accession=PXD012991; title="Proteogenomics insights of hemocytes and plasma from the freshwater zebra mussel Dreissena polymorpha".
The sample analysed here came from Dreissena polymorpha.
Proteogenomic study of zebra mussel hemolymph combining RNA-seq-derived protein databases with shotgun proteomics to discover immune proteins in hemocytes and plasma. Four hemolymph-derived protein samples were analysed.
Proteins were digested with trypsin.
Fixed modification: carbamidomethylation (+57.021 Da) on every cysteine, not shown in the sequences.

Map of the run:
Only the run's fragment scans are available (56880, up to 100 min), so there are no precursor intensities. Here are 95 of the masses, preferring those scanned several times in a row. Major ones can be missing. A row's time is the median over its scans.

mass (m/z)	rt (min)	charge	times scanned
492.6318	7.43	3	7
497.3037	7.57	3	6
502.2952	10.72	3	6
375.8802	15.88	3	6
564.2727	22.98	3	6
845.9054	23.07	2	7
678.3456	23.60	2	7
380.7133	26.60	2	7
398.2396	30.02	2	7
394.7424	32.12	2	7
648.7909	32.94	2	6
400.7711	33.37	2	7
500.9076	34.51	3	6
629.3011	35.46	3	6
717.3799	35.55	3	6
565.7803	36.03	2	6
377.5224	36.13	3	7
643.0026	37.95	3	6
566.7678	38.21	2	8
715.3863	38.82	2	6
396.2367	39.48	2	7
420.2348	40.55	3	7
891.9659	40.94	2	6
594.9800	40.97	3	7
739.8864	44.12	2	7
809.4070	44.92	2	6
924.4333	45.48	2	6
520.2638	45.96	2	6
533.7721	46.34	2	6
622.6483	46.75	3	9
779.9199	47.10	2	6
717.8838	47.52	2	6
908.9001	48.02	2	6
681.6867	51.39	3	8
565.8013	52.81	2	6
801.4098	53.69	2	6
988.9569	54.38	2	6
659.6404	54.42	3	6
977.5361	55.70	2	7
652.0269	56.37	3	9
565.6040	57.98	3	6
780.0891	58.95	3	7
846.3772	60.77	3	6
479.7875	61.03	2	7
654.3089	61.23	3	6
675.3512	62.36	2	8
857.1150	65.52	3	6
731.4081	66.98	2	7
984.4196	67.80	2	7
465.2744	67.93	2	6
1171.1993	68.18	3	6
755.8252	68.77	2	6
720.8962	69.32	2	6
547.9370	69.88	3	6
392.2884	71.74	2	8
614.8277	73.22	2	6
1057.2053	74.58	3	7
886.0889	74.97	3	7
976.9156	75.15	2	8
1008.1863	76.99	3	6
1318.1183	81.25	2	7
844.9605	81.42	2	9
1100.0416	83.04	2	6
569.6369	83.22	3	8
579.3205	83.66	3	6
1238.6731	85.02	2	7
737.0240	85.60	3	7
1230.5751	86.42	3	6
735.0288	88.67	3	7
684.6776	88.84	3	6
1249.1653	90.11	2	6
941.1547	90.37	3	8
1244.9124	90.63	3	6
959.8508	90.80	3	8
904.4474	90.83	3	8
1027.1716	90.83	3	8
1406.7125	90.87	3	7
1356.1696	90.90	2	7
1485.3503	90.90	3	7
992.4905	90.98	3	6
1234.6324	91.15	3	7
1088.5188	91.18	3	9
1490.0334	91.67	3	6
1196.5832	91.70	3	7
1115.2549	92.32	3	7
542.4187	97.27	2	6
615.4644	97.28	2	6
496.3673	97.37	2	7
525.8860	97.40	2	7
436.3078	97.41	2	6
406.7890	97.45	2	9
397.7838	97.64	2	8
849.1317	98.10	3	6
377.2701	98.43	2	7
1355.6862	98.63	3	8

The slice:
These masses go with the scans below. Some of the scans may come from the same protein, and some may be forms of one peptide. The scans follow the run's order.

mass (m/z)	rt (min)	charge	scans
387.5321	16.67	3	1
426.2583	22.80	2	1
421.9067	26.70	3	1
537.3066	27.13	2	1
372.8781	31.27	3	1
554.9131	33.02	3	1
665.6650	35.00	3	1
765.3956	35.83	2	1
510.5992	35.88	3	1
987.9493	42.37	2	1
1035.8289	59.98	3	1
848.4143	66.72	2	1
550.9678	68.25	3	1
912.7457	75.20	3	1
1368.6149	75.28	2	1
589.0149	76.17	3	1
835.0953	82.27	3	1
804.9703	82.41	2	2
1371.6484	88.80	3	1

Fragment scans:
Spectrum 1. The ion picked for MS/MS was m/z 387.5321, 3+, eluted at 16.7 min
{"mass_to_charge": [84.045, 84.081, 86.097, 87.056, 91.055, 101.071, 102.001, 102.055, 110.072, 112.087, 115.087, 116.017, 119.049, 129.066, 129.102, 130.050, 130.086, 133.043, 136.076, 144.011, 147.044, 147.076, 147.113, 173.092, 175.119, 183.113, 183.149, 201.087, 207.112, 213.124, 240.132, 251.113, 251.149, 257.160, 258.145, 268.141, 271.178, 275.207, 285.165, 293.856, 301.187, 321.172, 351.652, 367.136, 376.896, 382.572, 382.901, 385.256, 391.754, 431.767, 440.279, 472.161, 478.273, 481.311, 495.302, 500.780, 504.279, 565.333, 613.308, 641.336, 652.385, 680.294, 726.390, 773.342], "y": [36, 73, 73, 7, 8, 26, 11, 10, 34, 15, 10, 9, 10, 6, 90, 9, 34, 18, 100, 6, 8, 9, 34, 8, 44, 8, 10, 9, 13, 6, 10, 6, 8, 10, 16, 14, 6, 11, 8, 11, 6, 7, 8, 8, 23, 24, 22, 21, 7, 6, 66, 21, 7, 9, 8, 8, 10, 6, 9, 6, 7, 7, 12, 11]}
Proposed peptide: CGDRVNALQK, probability 90%
From: MIB/HERC2 domain-containing protein (DPMN_077952, A0A9D3YQA5)
Peak identities: 147.113 y1 | 500.780 y9(2+) | 351.652 b6(2+) | 773.342 b7 | 129.102 y1-H2O | 130.086 y1-NH3 | 257.160 y2-H2O | 258.145 y2-NH3 | 472.161 b4-NH3 | 133.043 a1 | 84.045 imm. Q-NH3 | 84.081 imm. K-NH3 | 86.097 imm. L/I | 87.056 imm. N | 101.071 imm. Q | 112.087 imm. R-NH3

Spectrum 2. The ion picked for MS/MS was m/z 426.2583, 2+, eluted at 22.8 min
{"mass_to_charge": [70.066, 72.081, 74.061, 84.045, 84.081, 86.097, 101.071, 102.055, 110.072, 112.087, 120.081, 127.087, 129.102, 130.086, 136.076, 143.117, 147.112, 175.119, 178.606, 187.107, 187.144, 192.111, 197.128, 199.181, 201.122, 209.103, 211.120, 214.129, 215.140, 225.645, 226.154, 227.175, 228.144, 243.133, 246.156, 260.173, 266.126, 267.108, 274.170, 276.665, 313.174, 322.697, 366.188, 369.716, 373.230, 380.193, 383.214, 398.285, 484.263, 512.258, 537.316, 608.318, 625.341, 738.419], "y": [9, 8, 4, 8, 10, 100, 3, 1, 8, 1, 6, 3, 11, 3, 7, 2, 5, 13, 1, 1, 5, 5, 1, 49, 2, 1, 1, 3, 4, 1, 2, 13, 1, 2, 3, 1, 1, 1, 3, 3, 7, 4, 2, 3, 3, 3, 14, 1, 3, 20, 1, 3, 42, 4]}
Proposed peptide: LIIEHAR, probability 99%
From: RRM domain-containing protein (DPMN_096810, A0A9D4L936)
Peak identities: 175.119 y1 | 246.156 y2 | 383.214 y3 | 512.258 y4 | 625.341 y5 | 313.174 y5(2+) | 738.419 y6 | 369.716 y6(2+) | 227.175 b2 | 228.144 y2-H2O | 366.188 y3-NH3 | 608.318 y5-NH3 | 199.181 a2 | 209.103 internal HA | 215.140 internal IE-CO | 243.133 internal IE | 267.108 internal EH | 380.193 internal IEH | 84.045 imm. E-H2O | 86.097 imm. L/I | 102.055 imm. E | 110.072 imm. H | 112.087 imm. R-NH3

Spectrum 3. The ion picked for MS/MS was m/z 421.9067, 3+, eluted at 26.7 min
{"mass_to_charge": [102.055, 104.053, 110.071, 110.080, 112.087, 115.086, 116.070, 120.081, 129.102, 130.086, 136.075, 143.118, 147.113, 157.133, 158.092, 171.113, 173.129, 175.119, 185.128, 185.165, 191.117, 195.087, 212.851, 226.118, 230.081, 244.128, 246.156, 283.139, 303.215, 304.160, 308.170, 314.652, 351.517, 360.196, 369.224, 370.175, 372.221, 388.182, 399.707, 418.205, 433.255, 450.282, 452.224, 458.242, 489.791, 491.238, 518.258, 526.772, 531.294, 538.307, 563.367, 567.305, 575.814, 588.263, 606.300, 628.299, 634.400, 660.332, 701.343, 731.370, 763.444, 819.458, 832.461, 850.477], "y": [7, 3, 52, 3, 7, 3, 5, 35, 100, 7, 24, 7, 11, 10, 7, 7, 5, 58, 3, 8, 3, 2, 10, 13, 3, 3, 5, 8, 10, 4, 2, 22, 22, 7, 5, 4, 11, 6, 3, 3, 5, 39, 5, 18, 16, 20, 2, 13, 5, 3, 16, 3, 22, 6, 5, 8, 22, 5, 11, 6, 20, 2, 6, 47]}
Proposed peptide: IGDKSEAIFKR, probability 99%
From: Ornithine aminotransferase (DPMN_067559, A0A9D3YVH1)
Peak identities: 175.119 y1 | 303.215 y2 | 450.282 y3 | 563.367 y4 | 634.400 y5 | 763.444 y6 | 850.477 y7 | 489.791 y8(2+) | 575.814 y10(2+) | 171.113 b2 | 701.343 b7 | 158.092 y1-NH3 | 433.255 y3-NH3 | 832.461 y7-H2O | 567.305 y10-NH3(2+) | 143.118 a2 | 157.133 internal AI-CO | 185.128 internal AI | 244.128 internal DK | 388.182 internal GDKS | 102.055 imm. E | 112.087 imm. R-NH3 | 120.081 imm. F

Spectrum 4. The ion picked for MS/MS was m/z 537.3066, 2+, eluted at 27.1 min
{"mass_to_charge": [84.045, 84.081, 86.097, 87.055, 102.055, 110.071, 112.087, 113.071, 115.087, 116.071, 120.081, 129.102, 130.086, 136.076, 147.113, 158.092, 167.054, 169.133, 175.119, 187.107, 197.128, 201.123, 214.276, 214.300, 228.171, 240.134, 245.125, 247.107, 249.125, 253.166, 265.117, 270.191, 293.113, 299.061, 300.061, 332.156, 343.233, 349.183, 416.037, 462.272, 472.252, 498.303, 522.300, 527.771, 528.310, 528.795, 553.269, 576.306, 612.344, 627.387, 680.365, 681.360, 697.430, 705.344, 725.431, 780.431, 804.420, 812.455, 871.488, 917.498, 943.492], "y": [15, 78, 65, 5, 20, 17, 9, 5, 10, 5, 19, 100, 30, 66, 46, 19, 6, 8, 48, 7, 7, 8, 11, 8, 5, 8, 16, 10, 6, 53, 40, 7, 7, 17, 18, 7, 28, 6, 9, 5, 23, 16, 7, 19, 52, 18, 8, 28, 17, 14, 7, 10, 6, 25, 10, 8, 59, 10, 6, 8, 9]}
Proposed peptide: LRVENLSSR, probability 99%
From: RRM domain-containing protein (DPMN_096810, A0A9D4L936)
Peak identities: 175.119 y1 | 349.183 y3 | 462.272 y4 | 576.306 y5 | 705.344 y6 | 804.420 y7 | 270.191 b2 | 498.303 b4 | 612.344 b5 | 725.431 b6 | 812.455 b7 | 158.092 y1-NH3 | 245.125 y2-NH3 | 332.156 y3-NH3 | 943.492 y8-NH3 | 472.252 y8-NH3(2+) | 253.166 b2-NH3 | 697.430 a6 | 528.795 prec-NH3(2+) | 201.123 internal LS | 84.045 imm. E-H2O | 86.097 imm. L/I | 87.055 imm. N | 102.055 imm. E | 112.087 imm. R-NH3

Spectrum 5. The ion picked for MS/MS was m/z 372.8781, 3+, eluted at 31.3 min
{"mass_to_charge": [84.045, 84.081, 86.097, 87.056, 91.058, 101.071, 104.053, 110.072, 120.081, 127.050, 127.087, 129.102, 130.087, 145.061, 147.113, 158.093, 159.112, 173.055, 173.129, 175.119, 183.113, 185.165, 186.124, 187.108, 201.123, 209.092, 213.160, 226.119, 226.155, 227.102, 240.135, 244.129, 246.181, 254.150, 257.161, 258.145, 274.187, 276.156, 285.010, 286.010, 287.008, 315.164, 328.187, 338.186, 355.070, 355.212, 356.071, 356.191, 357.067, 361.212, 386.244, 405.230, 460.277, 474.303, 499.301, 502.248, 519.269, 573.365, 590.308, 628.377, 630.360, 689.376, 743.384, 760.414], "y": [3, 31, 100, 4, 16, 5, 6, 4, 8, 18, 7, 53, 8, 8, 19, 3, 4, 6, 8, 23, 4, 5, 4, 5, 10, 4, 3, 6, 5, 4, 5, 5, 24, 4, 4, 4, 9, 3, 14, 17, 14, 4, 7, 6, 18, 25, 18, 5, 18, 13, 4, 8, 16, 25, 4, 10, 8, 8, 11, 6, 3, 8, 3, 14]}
Proposed peptide: IDKAVANMVR, probability 99%
From: MIB/HERC2 domain-containing protein (DPMN_077952, A0A9D3YQA5)
Peak identities: 175.119 y1 | 274.187 y2 | 405.230 y3 | 519.269 y4 | 590.308 y5 | 689.376 y6 | 760.414 y7 | 158.093 y1-NH3 | 257.161 y2-NH3 | 502.248 y4-NH3 | 743.384 y7-NH3 | 201.123 a2 | 315.164 internal DKA | 356.191 internal AVAN | 84.081 imm. K-NH3 | 86.097 imm. L/I | 87.056 imm. N | 104.053 imm. M

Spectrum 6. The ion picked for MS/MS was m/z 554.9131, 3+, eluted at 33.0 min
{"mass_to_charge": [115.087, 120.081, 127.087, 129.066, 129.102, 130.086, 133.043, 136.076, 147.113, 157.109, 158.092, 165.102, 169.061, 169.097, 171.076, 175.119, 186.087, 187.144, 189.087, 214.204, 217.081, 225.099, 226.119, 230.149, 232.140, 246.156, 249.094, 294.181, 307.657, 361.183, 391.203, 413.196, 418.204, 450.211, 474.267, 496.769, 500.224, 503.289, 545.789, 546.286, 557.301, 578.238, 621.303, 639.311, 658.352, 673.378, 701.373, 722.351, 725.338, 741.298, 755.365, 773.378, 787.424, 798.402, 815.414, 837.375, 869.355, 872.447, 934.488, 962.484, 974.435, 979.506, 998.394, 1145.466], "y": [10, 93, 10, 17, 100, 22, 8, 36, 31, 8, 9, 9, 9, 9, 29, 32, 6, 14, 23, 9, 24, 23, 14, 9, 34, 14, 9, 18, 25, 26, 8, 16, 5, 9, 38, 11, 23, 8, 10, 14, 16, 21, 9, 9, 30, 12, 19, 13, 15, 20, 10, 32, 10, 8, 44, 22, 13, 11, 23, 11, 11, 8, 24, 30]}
Proposed peptide: TDATKFEQYCNER at M+1, probability 99%
From: Serine/threonine-protein phosphatase 6 regulatory subunit 3 (DPMN_013024, A0A9D4N859)
Peak identities: 175.119 y1 | 418.204 y3 | 578.238 y4 | 741.298 y5 | 869.355 y6 | 998.394 y7 | 1145.466 y8 | 217.081 b2 | 157.109 y1-H2O | 158.092 y1-NH3 | 189.087 a2 | 120.081 imm. F | 133.043 imm. C(cam) | 136.076 imm. Y

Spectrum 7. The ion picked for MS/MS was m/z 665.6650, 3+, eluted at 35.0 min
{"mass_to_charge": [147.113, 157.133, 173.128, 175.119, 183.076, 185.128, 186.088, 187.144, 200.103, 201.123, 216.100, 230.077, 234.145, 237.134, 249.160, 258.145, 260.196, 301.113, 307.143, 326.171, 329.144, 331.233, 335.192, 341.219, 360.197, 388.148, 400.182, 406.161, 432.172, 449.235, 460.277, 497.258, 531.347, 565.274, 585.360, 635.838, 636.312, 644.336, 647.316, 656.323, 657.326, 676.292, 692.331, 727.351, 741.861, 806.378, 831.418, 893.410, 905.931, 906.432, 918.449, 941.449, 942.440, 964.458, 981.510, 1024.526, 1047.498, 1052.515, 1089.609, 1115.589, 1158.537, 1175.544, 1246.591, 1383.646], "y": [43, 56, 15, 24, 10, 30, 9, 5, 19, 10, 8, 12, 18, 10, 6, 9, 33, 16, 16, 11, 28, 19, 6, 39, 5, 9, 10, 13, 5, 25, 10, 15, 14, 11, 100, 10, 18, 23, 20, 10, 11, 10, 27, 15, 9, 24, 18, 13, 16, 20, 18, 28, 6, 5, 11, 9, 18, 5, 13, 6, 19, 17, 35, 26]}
Proposed peptide: IANDVVHAQESGENAEAIK, probability 99%
From: Serine/threonine-protein phosphatase 6 regulatory subunit 3 (DPMN_013024, A0A9D4N859)
Peak identities: 147.113 y1 | 260.196 y2 | 331.233 y3 | 460.277 y4 | 831.418 y8 | 918.449 y9 | 1047.498 y10 | 1175.544 y11 | 1246.591 y12 | 1383.646 y13 | 692.331 y13(2+) | 741.861 y14(2+) | 905.931 y17(2+) | 941.449 y18(2+) | 185.128 b2 | 157.133 a2 | 301.113 internal AND | 329.144 internal NDV | 388.148 internal SGEN | 400.182 internal ANDV | 906.432 y17(2+) 13C

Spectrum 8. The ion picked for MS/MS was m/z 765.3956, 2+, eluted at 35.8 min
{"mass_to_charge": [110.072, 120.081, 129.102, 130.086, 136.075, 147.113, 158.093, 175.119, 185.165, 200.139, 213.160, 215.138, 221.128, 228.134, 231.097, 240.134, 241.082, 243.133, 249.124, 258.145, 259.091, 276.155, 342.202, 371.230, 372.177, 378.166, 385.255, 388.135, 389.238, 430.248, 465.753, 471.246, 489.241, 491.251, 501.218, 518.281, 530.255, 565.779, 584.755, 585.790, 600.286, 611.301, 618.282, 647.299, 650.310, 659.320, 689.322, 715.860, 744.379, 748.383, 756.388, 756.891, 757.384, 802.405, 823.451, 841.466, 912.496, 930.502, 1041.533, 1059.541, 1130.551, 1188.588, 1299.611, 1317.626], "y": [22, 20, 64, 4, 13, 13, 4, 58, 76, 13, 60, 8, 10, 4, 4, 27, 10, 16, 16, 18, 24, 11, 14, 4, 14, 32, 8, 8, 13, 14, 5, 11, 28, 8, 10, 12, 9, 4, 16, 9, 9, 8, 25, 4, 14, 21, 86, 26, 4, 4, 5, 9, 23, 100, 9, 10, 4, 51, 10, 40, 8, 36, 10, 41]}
Proposed peptide: VLEEEKLAENAER, probability 99%
From: Ornithine aminotransferase (DPMN_067559, A0A9D3YVH1)
Peak identities: 175.119 y1 | 489.241 y4 | 618.282 y5 | 689.322 y6 | 802.405 y7 | 930.502 y8 | 465.753 y8(2+) | 1059.541 y9 | 1188.588 y10 | 1317.626 y11 | 659.320 y11(2+) | 715.860 y12(2+) | 213.160 b2 | 342.202 b3 | 471.246 b4 | 600.286 b5 | 841.466 b7 | 912.496 b8 | 158.093 y1-NH3 | 585.790 y10-H2O(2+) | 1299.611 y11-H2O | 650.310 y11-H2O(2+) | 823.451 b7-H2O | 185.165 a2 | 756.388 prec-H2O(2+) | 215.138 internal LE-CO | 231.097 internal EE-CO | 240.134 internal EK-H2O | 241.082 internal EE-H2O | 243.133 internal LE | 258.145 internal EK | 259.091 internal EE | 371.230 internal EKL | 372.177 internal LEE | 388.135 internal EEE | 501.218 internal LEEE | 756.891 prec-H2O(2+) 13C

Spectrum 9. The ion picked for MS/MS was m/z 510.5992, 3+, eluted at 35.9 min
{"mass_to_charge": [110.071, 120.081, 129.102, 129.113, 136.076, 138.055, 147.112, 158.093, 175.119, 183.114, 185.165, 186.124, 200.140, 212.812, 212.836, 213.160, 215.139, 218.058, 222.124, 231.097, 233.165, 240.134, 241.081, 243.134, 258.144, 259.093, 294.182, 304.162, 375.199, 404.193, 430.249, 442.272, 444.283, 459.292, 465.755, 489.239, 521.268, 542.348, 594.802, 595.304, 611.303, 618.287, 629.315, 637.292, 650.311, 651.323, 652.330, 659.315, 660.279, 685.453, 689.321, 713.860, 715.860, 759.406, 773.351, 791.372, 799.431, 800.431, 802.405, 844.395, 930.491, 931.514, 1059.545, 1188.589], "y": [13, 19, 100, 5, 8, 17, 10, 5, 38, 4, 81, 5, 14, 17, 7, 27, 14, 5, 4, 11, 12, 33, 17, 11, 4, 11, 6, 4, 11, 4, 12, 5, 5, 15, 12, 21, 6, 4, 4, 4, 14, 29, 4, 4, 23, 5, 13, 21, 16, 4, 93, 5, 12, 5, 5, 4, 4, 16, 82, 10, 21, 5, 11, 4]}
The same neutral mass as scan 8, at another charge and at about the same time. Recurring here: that scan's y6, y7, y8, y8(2+), y9, y10, y11(2+) and y12(2+).
Proposed peptide: VLEEEKLAENAER, probability 99%
From: Ornithine aminotransferase (DPMN_067559, A0A9D3YVH1)
Peak identities: 175.119 y1 | 304.162 y2 | 375.199 y3 | 489.239 y4 | 618.287 y5 | 689.321 y6 | 802.405 y7 | 930.491 y8 | 465.755 y8(2+) | 1059.545 y9 | 1188.589 y10 | 594.802 y10(2+) | 659.315 y11(2+) | 715.860 y12(2+) | 213.160 b2 | 158.093 y1-NH3 | 650.311 y11-H2O(2+) | 185.165 a2 | 215.139 internal LE-CO | 231.097 internal EE-CO | 240.134 internal EK-H2O | 241.081 internal EE-H2O | 243.134 internal LE | 258.144 internal EK | 259.093 internal EE | 129.113 imm. R | 595.304 y10(2+) 13C

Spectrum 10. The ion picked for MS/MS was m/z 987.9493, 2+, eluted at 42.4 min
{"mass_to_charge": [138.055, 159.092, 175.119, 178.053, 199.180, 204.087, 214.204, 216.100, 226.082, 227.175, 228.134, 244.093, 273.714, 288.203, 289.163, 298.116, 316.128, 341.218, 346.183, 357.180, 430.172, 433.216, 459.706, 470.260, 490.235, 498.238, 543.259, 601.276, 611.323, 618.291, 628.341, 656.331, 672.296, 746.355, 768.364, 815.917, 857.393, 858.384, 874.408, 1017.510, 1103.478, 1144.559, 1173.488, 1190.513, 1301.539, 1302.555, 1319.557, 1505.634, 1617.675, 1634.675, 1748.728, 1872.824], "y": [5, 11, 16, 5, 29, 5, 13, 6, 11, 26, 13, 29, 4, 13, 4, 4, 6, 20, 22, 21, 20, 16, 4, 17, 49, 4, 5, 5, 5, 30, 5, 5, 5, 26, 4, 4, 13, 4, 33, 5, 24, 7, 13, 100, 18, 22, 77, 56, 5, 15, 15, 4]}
Proposed peptide: ILNEWESNDQQQGSGGGR, probability 99%
From: Serine/threonine-protein phosphatase 6 regulatory subunit 3 (DPMN_013024, A0A9D4N859)
Peak identities: 175.119 y1 | 289.163 y3 | 346.183 y4 | 433.216 y5 | 490.235 y6 | 618.291 y7 | 746.355 y8 | 874.408 y9 | 1103.478 y11 | 1190.513 y12 | 1319.557 y13 | 1505.634 y14 | 1634.675 y15 | 1748.728 y16 | 227.175 b2 | 341.218 b3 | 470.260 b4 | 656.331 b5 | 601.276 y7-NH3 | 857.393 y9-NH3 | 1173.488 y12-NH3 | 1301.539 y13-H2O | 768.364 b6-NH3 | 199.180 a2 | 628.341 a5 | 216.100 internal NE-CO | 226.082 internal NE-H2O | 228.134 internal LN | 244.093 internal NE | 298.116 internal EW-H2O | 316.128 internal EW | 430.172 internal NEW | 543.259 internal LNEW | 159.092 imm. W

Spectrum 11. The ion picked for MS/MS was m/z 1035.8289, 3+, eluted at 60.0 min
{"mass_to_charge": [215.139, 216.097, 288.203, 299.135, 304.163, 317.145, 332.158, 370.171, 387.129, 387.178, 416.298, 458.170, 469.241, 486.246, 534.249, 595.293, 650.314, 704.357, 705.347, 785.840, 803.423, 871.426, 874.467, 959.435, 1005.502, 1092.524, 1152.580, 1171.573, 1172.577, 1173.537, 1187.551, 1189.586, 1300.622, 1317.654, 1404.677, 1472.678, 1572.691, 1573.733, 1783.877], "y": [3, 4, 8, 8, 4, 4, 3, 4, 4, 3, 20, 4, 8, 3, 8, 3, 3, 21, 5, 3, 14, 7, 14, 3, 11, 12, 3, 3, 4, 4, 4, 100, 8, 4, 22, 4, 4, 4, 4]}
Proposed peptide: ASGTAVDDNKLN(deam)GNETLSQPSMAVGLTEER, probability 85%
From: Serine/threonine-protein phosphatase 6 regulatory subunit 3 (DPMN_013024, A0A9D4N859)
Peak identities: 304.163 y2 | 534.249 y4 | 704.357 y6 | 803.423 y7 | 874.467 y8 | 1005.502 y9 | 1092.524 y10 | 1189.586 y11 | 595.293 y11(2+) | 1317.654 y12 | 1404.677 y13 | 216.097 b3 | 317.145 b4 | 959.435 b10 | 1187.551 b12 | 1171.573 y11-H2O | 1300.622 y12-NH3 | 650.314 y12-H2O(2+) | 299.135 b4-H2O | 370.171 b5-H2O | 469.241 b6-H2O | 215.139 internal TL | 1172.577 y11-H2O 13C

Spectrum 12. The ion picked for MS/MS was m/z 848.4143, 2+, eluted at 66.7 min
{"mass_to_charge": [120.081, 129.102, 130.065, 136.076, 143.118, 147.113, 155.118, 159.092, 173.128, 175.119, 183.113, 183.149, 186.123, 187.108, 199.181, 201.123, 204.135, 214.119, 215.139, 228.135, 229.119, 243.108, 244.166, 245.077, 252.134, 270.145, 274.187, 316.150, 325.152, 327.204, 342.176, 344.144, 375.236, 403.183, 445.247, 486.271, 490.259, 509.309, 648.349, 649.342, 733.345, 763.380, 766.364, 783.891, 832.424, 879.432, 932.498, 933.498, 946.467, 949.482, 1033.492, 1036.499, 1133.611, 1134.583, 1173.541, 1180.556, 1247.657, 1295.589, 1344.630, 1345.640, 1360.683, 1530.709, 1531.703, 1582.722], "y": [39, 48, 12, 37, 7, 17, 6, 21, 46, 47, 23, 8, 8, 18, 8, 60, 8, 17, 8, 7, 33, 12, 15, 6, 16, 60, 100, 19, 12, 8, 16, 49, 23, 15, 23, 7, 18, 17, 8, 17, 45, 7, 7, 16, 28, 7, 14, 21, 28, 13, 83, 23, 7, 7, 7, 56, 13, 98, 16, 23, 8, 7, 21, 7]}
Proposed peptide: ISSIDFSNVNEDLSR, probability 99%
From: Serine/threonine-protein phosphatase 6 regulatory subunit 3 (DPMN_013024, A0A9D4N859)
Peak identities: 175.119 y1 | 375.236 y3 | 490.259 y4 | 733.345 y6 | 832.424 y7 | 946.467 y8 | 1033.492 y9 | 1180.556 y10 | 1295.589 y11 | 1582.722 y14 | 201.123 b2 | 183.113 b2-H2O | 270.145 b3-H2O | 173.128 a2 | 186.123 internal NV-CO | 214.119 internal NV | 229.119 internal ID | 245.077 internal ED | 316.150 internal SID | 403.183 internal SSID | 120.081 imm. F

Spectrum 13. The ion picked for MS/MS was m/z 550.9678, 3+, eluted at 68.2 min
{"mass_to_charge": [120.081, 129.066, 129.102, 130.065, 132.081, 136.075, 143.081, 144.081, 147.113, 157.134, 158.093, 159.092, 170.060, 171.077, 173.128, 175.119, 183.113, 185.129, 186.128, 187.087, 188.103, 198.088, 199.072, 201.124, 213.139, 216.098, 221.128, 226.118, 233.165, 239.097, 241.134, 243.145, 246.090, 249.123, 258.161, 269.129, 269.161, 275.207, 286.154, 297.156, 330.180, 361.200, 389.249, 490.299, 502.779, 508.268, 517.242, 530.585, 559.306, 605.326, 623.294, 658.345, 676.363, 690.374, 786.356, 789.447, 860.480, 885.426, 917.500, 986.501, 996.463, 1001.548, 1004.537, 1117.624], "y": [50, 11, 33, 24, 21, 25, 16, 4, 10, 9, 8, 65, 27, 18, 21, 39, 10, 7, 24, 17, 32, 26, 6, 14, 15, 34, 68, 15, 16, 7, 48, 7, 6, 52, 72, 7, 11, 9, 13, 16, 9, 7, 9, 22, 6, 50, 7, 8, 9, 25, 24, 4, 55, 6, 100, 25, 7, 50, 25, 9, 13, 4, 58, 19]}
Proposed peptide: WVTFLSGALADTNKK, probability 99%
From: Serine/threonine-protein phosphatase 6 regulatory subunit 3 (DPMN_013024, A0A9D4N859)
Peak identities: 147.113 y1 | 275.207 y2 | 389.249 y3 | 490.299 y4 | 605.326 y5 | 676.363 y6 | 789.447 y7 | 860.480 y8 | 917.500 y9 | 1004.537 y10 | 502.779 y10(2+) | 1117.624 y11 | 559.306 y11(2+) | 286.154 b2 | 129.102 y1-H2O | 658.345 y6-H2O | 258.161 a2 | 198.088 internal SGA-H2O | 216.098 internal SGA | 120.081 imm. F | 159.092 imm. W

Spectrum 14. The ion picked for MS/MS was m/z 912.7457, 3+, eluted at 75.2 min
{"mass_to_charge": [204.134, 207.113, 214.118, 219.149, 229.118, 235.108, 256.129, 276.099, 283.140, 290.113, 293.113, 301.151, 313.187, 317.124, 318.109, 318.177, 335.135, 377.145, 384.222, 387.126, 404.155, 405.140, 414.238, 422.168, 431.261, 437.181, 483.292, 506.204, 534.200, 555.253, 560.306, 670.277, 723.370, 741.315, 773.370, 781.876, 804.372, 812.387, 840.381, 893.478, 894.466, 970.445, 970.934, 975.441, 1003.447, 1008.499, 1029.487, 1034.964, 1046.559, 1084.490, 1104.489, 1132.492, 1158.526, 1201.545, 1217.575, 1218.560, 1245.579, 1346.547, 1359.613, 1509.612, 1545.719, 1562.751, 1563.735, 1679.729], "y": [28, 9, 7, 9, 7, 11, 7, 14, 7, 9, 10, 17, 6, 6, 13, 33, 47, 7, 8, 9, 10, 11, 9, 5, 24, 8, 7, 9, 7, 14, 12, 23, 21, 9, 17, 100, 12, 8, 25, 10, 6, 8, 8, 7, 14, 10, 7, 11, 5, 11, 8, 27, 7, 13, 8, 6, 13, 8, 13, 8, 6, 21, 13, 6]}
Proposed peptide: NGYSFVEFDDPRDADDAVYELNGK, probability 90%
From: RRM domain-containing protein (DPMN_096810, A0A9D4L936)
Peak identities: 204.134 y2 | 318.177 y3 | 431.261 y4 | 560.306 y5 | 723.370 y6 | 893.478 y8 | 1008.499 y9 | 1562.751 y14 | 781.876 y14(2+) | 970.445 y17(2+) | 1034.964 y18(2+) | 1084.490 y19(2+) | 1201.545 y21(2+) | 335.135 b3 | 422.168 b4 | 301.151 y3-NH3 | 414.238 y4-NH3 | 1545.719 y14-NH3 | 773.370 y14-NH3(2+) | 317.124 b3-H2O | 318.109 b3-NH3 | 404.155 b4-H2O | 405.140 b4-NH3 | 207.113 internal SF-CO | 229.118 internal VE | 235.108 internal SF | 293.113 internal YE | 555.253 internal PRDAD | 670.277 internal PRDADD

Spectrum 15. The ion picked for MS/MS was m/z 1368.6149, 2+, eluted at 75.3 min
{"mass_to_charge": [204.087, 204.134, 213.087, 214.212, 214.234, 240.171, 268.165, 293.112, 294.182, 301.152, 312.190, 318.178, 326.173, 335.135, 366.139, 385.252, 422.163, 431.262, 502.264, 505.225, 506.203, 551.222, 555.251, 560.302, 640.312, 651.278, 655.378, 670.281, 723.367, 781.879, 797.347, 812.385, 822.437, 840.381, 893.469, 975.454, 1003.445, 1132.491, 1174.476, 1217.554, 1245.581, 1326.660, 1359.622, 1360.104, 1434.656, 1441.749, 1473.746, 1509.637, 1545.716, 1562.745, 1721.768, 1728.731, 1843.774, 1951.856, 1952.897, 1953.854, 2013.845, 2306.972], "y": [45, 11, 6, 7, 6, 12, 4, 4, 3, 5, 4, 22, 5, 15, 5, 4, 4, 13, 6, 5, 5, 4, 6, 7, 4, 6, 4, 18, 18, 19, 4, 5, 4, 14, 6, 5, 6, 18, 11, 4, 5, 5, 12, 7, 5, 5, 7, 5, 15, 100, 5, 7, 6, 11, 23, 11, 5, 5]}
The same neutral mass as scan 14, at another charge and at about the same time. Shared peaks include that scan's y2, y3, y4, y5, y6, y8, y14 and y14(2+).
Proposed peptide: NGYSFVEFDDPRDADDAVYELNGK, probability 90%
From: RRM domain-containing protein (DPMN_096810, A0A9D4L936)
Peak identities: 204.134 y2 | 318.178 y3 | 431.262 y4 | 560.302 y5 | 723.367 y6 | 822.437 y7 | 893.469 y8 | 1562.745 y14 | 781.879 y14(2+) | 335.135 b3 | 422.163 b4 | 797.347 b7 | 1174.476 b10 | 1728.731 b15 | 2013.845 b18 | 301.152 y3-NH3 | 1545.716 y14-NH3 | 551.222 b5-H2O | 651.278 b6-NH3 | 1360.104 prec-NH3(2+) | 213.087 internal DP | 293.112 internal YE | 555.251 internal PRDAD | 670.281 internal PRDADD

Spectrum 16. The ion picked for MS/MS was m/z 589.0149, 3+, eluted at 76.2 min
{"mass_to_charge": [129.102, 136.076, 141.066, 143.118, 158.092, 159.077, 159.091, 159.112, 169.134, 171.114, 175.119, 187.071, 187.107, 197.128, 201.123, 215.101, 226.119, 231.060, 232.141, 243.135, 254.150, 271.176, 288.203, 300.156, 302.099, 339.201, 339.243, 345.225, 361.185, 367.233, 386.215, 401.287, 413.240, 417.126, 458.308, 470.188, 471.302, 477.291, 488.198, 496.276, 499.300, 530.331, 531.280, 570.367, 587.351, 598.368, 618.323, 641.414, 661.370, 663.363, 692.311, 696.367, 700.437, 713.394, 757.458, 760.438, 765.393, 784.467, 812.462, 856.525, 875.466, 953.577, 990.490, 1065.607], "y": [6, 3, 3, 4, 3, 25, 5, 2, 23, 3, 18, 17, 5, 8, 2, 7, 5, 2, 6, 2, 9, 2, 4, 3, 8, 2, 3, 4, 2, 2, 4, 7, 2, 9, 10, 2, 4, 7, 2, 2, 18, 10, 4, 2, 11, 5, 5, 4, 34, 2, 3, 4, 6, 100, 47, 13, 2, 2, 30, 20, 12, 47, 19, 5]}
Proposed peptide: RTGAIVDVPVGLELLGR, probability 99%
From: ATPase F1/V1/A1 complex alpha/beta subunit N-terminal domain-containing protein (DPMN_112924, A0A9D4KHA9)
Peak identities: 175.119 y1 | 232.141 y2 | 345.225 y3 | 458.308 y4 | 587.351 y5 | 700.437 y6 | 757.458 y7 | 856.525 y8 | 953.577 y9 | 477.291 y9(2+) | 158.092 b3(2+) | 386.215 b4 | 499.300 b5 | 598.368 b6 | 713.394 b7 | 812.462 b8 | 1065.607 b11 | 696.367 b7-NH3 | 471.302 a5 | 784.467 a8 | 141.066 internal TG-H2O | 143.118 internal GL-CO | 159.077 internal TG | 169.134 internal VP-CO | 171.114 internal GL | 187.107 internal VD-CO | 197.128 internal VP | 215.101 internal VD | 243.135 internal LE | 254.150 internal PVG | 300.156 internal GLE | 367.233 internal PVGL | 413.240 internal GLEL | 496.276 internal PVGLE

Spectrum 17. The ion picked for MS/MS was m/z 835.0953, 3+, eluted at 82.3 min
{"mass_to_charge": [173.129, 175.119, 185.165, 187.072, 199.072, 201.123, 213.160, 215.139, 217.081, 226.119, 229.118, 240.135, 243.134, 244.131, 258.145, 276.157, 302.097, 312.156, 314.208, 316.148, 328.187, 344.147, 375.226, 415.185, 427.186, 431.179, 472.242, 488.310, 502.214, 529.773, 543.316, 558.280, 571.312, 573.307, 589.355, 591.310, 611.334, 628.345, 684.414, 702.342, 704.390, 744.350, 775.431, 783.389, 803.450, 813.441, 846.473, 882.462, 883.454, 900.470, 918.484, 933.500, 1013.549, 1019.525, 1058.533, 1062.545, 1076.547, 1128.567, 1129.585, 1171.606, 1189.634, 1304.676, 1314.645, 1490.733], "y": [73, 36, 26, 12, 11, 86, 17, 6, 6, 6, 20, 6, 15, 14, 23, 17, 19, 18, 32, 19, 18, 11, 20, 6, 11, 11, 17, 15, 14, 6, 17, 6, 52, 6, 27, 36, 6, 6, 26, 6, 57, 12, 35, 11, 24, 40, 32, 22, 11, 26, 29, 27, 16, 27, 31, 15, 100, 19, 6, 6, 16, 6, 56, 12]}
Proposed peptide: KDDLVLESIDADLGTDVDTLVEK, probability 99%
From: Serine/threonine-protein phosphatase 6 regulatory subunit 3 (DPMN_013024, A0A9D4N859)
Peak identities: 276.157 y2 | 375.226 y3 | 488.310 y4 | 589.355 y5 | 704.390 y6 | 803.450 y7 | 918.484 y8 | 1019.525 y9 | 1076.547 y10 | 1189.634 y11 | 1304.676 y12 | 1490.733 y14 | 244.131 b2 | 472.242 b4 | 571.312 b5 | 813.441 b7 | 900.470 b8 | 1013.549 b9 | 1128.567 b10 | 1314.645 b12 | 258.145 y2-H2O | 1058.533 y10-H2O | 529.773 y10-H2O(2+) | 1171.606 y11-H2O | 226.119 b2-H2O | 882.462 b8-H2O | 883.454 b8-NH3 | 591.310 b11-H2O(2+) | 543.316 a5 | 173.129 internal SI-CO | 185.165 internal LV-CO | 187.072 internal DA | 199.072 internal ES-H2O | 201.123 internal SI | 213.160 internal LV | 215.139 internal TL | 217.081 internal ES | 229.118 internal DL | 243.134 internal LE | 302.097 internal DAD | 314.208 internal TLV | 328.187 internal DLV | 344.147 internal DDL | 415.185 internal IDAD | 431.179 internal TDVD

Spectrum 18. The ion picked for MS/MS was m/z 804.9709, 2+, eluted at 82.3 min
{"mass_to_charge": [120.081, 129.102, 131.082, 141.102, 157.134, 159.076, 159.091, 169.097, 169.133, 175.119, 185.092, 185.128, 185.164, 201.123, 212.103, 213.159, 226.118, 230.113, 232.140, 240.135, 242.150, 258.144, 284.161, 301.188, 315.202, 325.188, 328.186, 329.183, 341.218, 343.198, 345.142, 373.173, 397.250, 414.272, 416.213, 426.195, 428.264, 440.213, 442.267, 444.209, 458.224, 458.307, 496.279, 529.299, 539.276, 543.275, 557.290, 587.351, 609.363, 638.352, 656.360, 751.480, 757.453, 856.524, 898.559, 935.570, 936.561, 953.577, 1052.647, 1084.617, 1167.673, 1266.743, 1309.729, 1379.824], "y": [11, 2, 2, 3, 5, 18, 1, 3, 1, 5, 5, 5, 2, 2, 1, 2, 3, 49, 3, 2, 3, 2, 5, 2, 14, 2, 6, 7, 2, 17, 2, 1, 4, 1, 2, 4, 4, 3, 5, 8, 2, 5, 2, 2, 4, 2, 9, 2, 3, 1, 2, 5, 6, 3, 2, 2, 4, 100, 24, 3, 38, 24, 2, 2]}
Relative to scan 16, this peptide measures about 156.10 Da lighter. Shared peaks include that scan's y1, y2, y4, y5, y7, y8 and y9. Shifted by that mass: scan 16's b4 to 230.113 (b3 here), b5 to 343.198 (b4 here), b6 to 442.267 (b5 here), b7 to 557.290 (b6 here), b8 to 656.360 (b7 here).
Proposed peptide: TGAIVDVPVGLELLGR, probability 99%
From: ATPase F1/V1/A1 complex alpha/beta subunit N-terminal domain-containing protein (DPMN_112924, A0A9D4KHA9)
Peak identities: 175.119 y1 | 232.140 y2 | 458.307 y4 | 587.351 y5 | 757.453 y7 | 856.524 y8 | 953.577 y9 | 1052.647 y10 | 1167.673 y11 | 1266.743 y12 | 1379.824 y13 | 159.076 b2 | 230.113 b3 | 343.198 b4 | 442.267 b5 | 557.290 b6 | 656.360 b7 | 935.570 y9-H2O | 212.103 b3-H2O | 325.188 b4-H2O | 638.352 b7-H2O | 131.082 a2 | 315.202 a4 | 414.272 a5 | 529.299 a6 | 157.134 internal AI-CO | 185.128 internal AI | 185.164 internal IV-CO | 213.159 internal IV | 242.150 internal GAI | 328.186 internal IVD | 341.218 internal GAIV | 496.279 internal PVGLE | 609.363 internal PVGLEL
Likely co-fragmented peptide: IWPQGEFPLIPVGR (2+), giving 428.264 y4 | 751.480 y7 | 1084.617 y10 | 1309.729 y12

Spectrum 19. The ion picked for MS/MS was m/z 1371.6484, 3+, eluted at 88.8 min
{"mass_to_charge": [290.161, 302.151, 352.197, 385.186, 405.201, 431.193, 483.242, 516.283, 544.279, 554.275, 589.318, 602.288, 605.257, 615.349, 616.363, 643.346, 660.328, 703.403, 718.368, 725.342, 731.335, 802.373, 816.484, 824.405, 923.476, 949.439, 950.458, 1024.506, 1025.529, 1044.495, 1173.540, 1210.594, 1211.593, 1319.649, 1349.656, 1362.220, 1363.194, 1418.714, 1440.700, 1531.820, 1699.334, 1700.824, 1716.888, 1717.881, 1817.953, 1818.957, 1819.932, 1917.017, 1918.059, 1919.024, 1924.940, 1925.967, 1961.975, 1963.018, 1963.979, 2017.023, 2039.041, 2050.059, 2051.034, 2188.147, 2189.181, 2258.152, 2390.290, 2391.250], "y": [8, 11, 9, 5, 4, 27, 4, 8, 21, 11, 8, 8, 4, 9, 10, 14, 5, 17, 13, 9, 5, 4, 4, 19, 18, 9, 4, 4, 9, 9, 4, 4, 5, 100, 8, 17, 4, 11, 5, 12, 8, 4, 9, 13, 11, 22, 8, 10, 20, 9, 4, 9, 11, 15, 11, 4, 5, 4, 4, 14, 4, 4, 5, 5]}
Proposed peptide: TLSAVSSSTDPSAYADYGPFMPGFELVPYNNIEALEEK at M+3, probability 60%
From: Ornithine aminotransferase (DPMN_067559, A0A9D3YVH1), if the peptide is right
Peak identities: 405.201 y3 | 589.318 y5 | 718.368 y6 | 1319.649 y11 | 660.328 y11(2+) | 1418.714 y12 | 1531.820 y13 | 1961.975 y17 | 949.439 b10 | 302.151 internal GPF | 431.193 internal PGFE | 544.279 internal PGFEL | 605.257 internal PSAYAD | 643.346 internal PGFELV | 731.335 internal PYNNIE

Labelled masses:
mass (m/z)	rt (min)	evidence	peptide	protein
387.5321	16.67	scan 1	CGDRVNALQK	MIB/HERC2 domain-containing protein (A0A9D3YQA5)
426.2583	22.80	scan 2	LIIEHAR	RRM domain-containing protein (A0A9D4L936)
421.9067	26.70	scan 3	IGDKSEAIFKR	Ornithine aminotransferase (A0A9D3YVH1)
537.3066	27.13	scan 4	LRVENLSSR	RRM domain-containing protein (A0A9D4L936)
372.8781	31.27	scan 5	IDKAVANMVR	MIB/HERC2 domain-containing protein (A0A9D3YQA5)
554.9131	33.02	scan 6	TDATKFEQYCNER at M+1	Serine/threonine-protein phosphatase 6 regulatory subunit 3 (A0A9D4N859)
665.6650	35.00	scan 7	IANDVVHAQESGENAEAIK	Serine/threonine-protein phosphatase 6 regulatory subunit 3 (A0A9D4N859)
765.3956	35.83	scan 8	VLEEEKLAENAER	Ornithine aminotransferase (A0A9D3YVH1)
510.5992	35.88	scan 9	VLEEEKLAENAER	Ornithine aminotransferase (A0A9D3YVH1)
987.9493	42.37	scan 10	ILNEWESNDQQQGSGGGR	Serine/threonine-protein phosphatase 6 regulatory subunit 3 (A0A9D4N859)
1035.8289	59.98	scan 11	ASGTAVDDNKLN(deam)GNETLSQPSMAVGLTEER	Serine/threonine-protein phosphatase 6 regulatory subunit 3 (A0A9D4N859)
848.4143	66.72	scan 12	ISSIDFSNVNEDLSR	Serine/threonine-protein phosphatase 6 regulatory subunit 3 (A0A9D4N859)
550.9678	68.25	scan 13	WVTFLSGALADTNKK	Serine/threonine-protein phosphatase 6 regulatory subunit 3 (A0A9D4N859)
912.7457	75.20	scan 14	NGYSFVEFDDPRDADDAVYELNGK	RRM domain-containing protein (A0A9D4L936)
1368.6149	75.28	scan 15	NGYSFVEFDDPRDADDAVYELNGK	RRM domain-containing protein (A0A9D4L936)
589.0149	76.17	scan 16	RTGAIVDVPVGLELLGR	ATPase F1/V1/A1 complex alpha/beta subunit N-terminal domain-containing protein (A0A9D4KHA9)
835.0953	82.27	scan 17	KDDLVLESIDADLGTDVDTLVEK	Serine/threonine-protein phosphatase 6 regulatory subunit 3 (A0A9D4N859)
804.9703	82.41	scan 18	TGAIVDVPVGLELLGR	ATPase F1/V1/A1 complex alpha/beta subunit N-terminal domain-containing protein (A0A9D4KHA9)
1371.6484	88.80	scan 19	TLSAVSSSTDPSAYADYGPFMPGFELVPYNNIEALEEK at M+3 (uncertain)	Ornithine aminotransferase (A0A9D3YVH1), if the peptide is right

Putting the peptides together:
- Scans 1 and 5: 2 peptides of MIB/HERC2 domain-containing protein (DPMN_077952, A0A9D3YQA5). These scans cover residues 166-175 and 237-246 of its 383 residues.
- Scans 2, 4, 14 and 15: 3 peptides of RRM domain-containing protein (DPMN_096810, A0A9D4L936). These scans cover residues 38-61, 68-74 and 144-152 of its 268 residues.
- Scans 3, 8 and 9: 2 peptides of Ornithine aminotransferase (DPMN_067559, A0A9D3YVH1). These scans cover residues 31-41 and 334-346 of its 432 residues. Scan 19 may belong here too.
- Scans 6, 7, 10, 11, 12, 13 and 17: 7 peptides of Serine/threonine-protein phosphatase 6 regulatory subunit 3 (DPMN_013024, A0A9D4N859). These scans cover residues 142-159, 170-188, 202-216, 291-318 and 513-565 of its 759 residues.
- Scans 16 and 18: 2 peptides of ATPase F1/V1/A1 complex alpha/beta subunit N-terminal domain-containing protein (DPMN_112924, A0A9D4KHA9). These scans cover residues 29-45 of its 68 residues.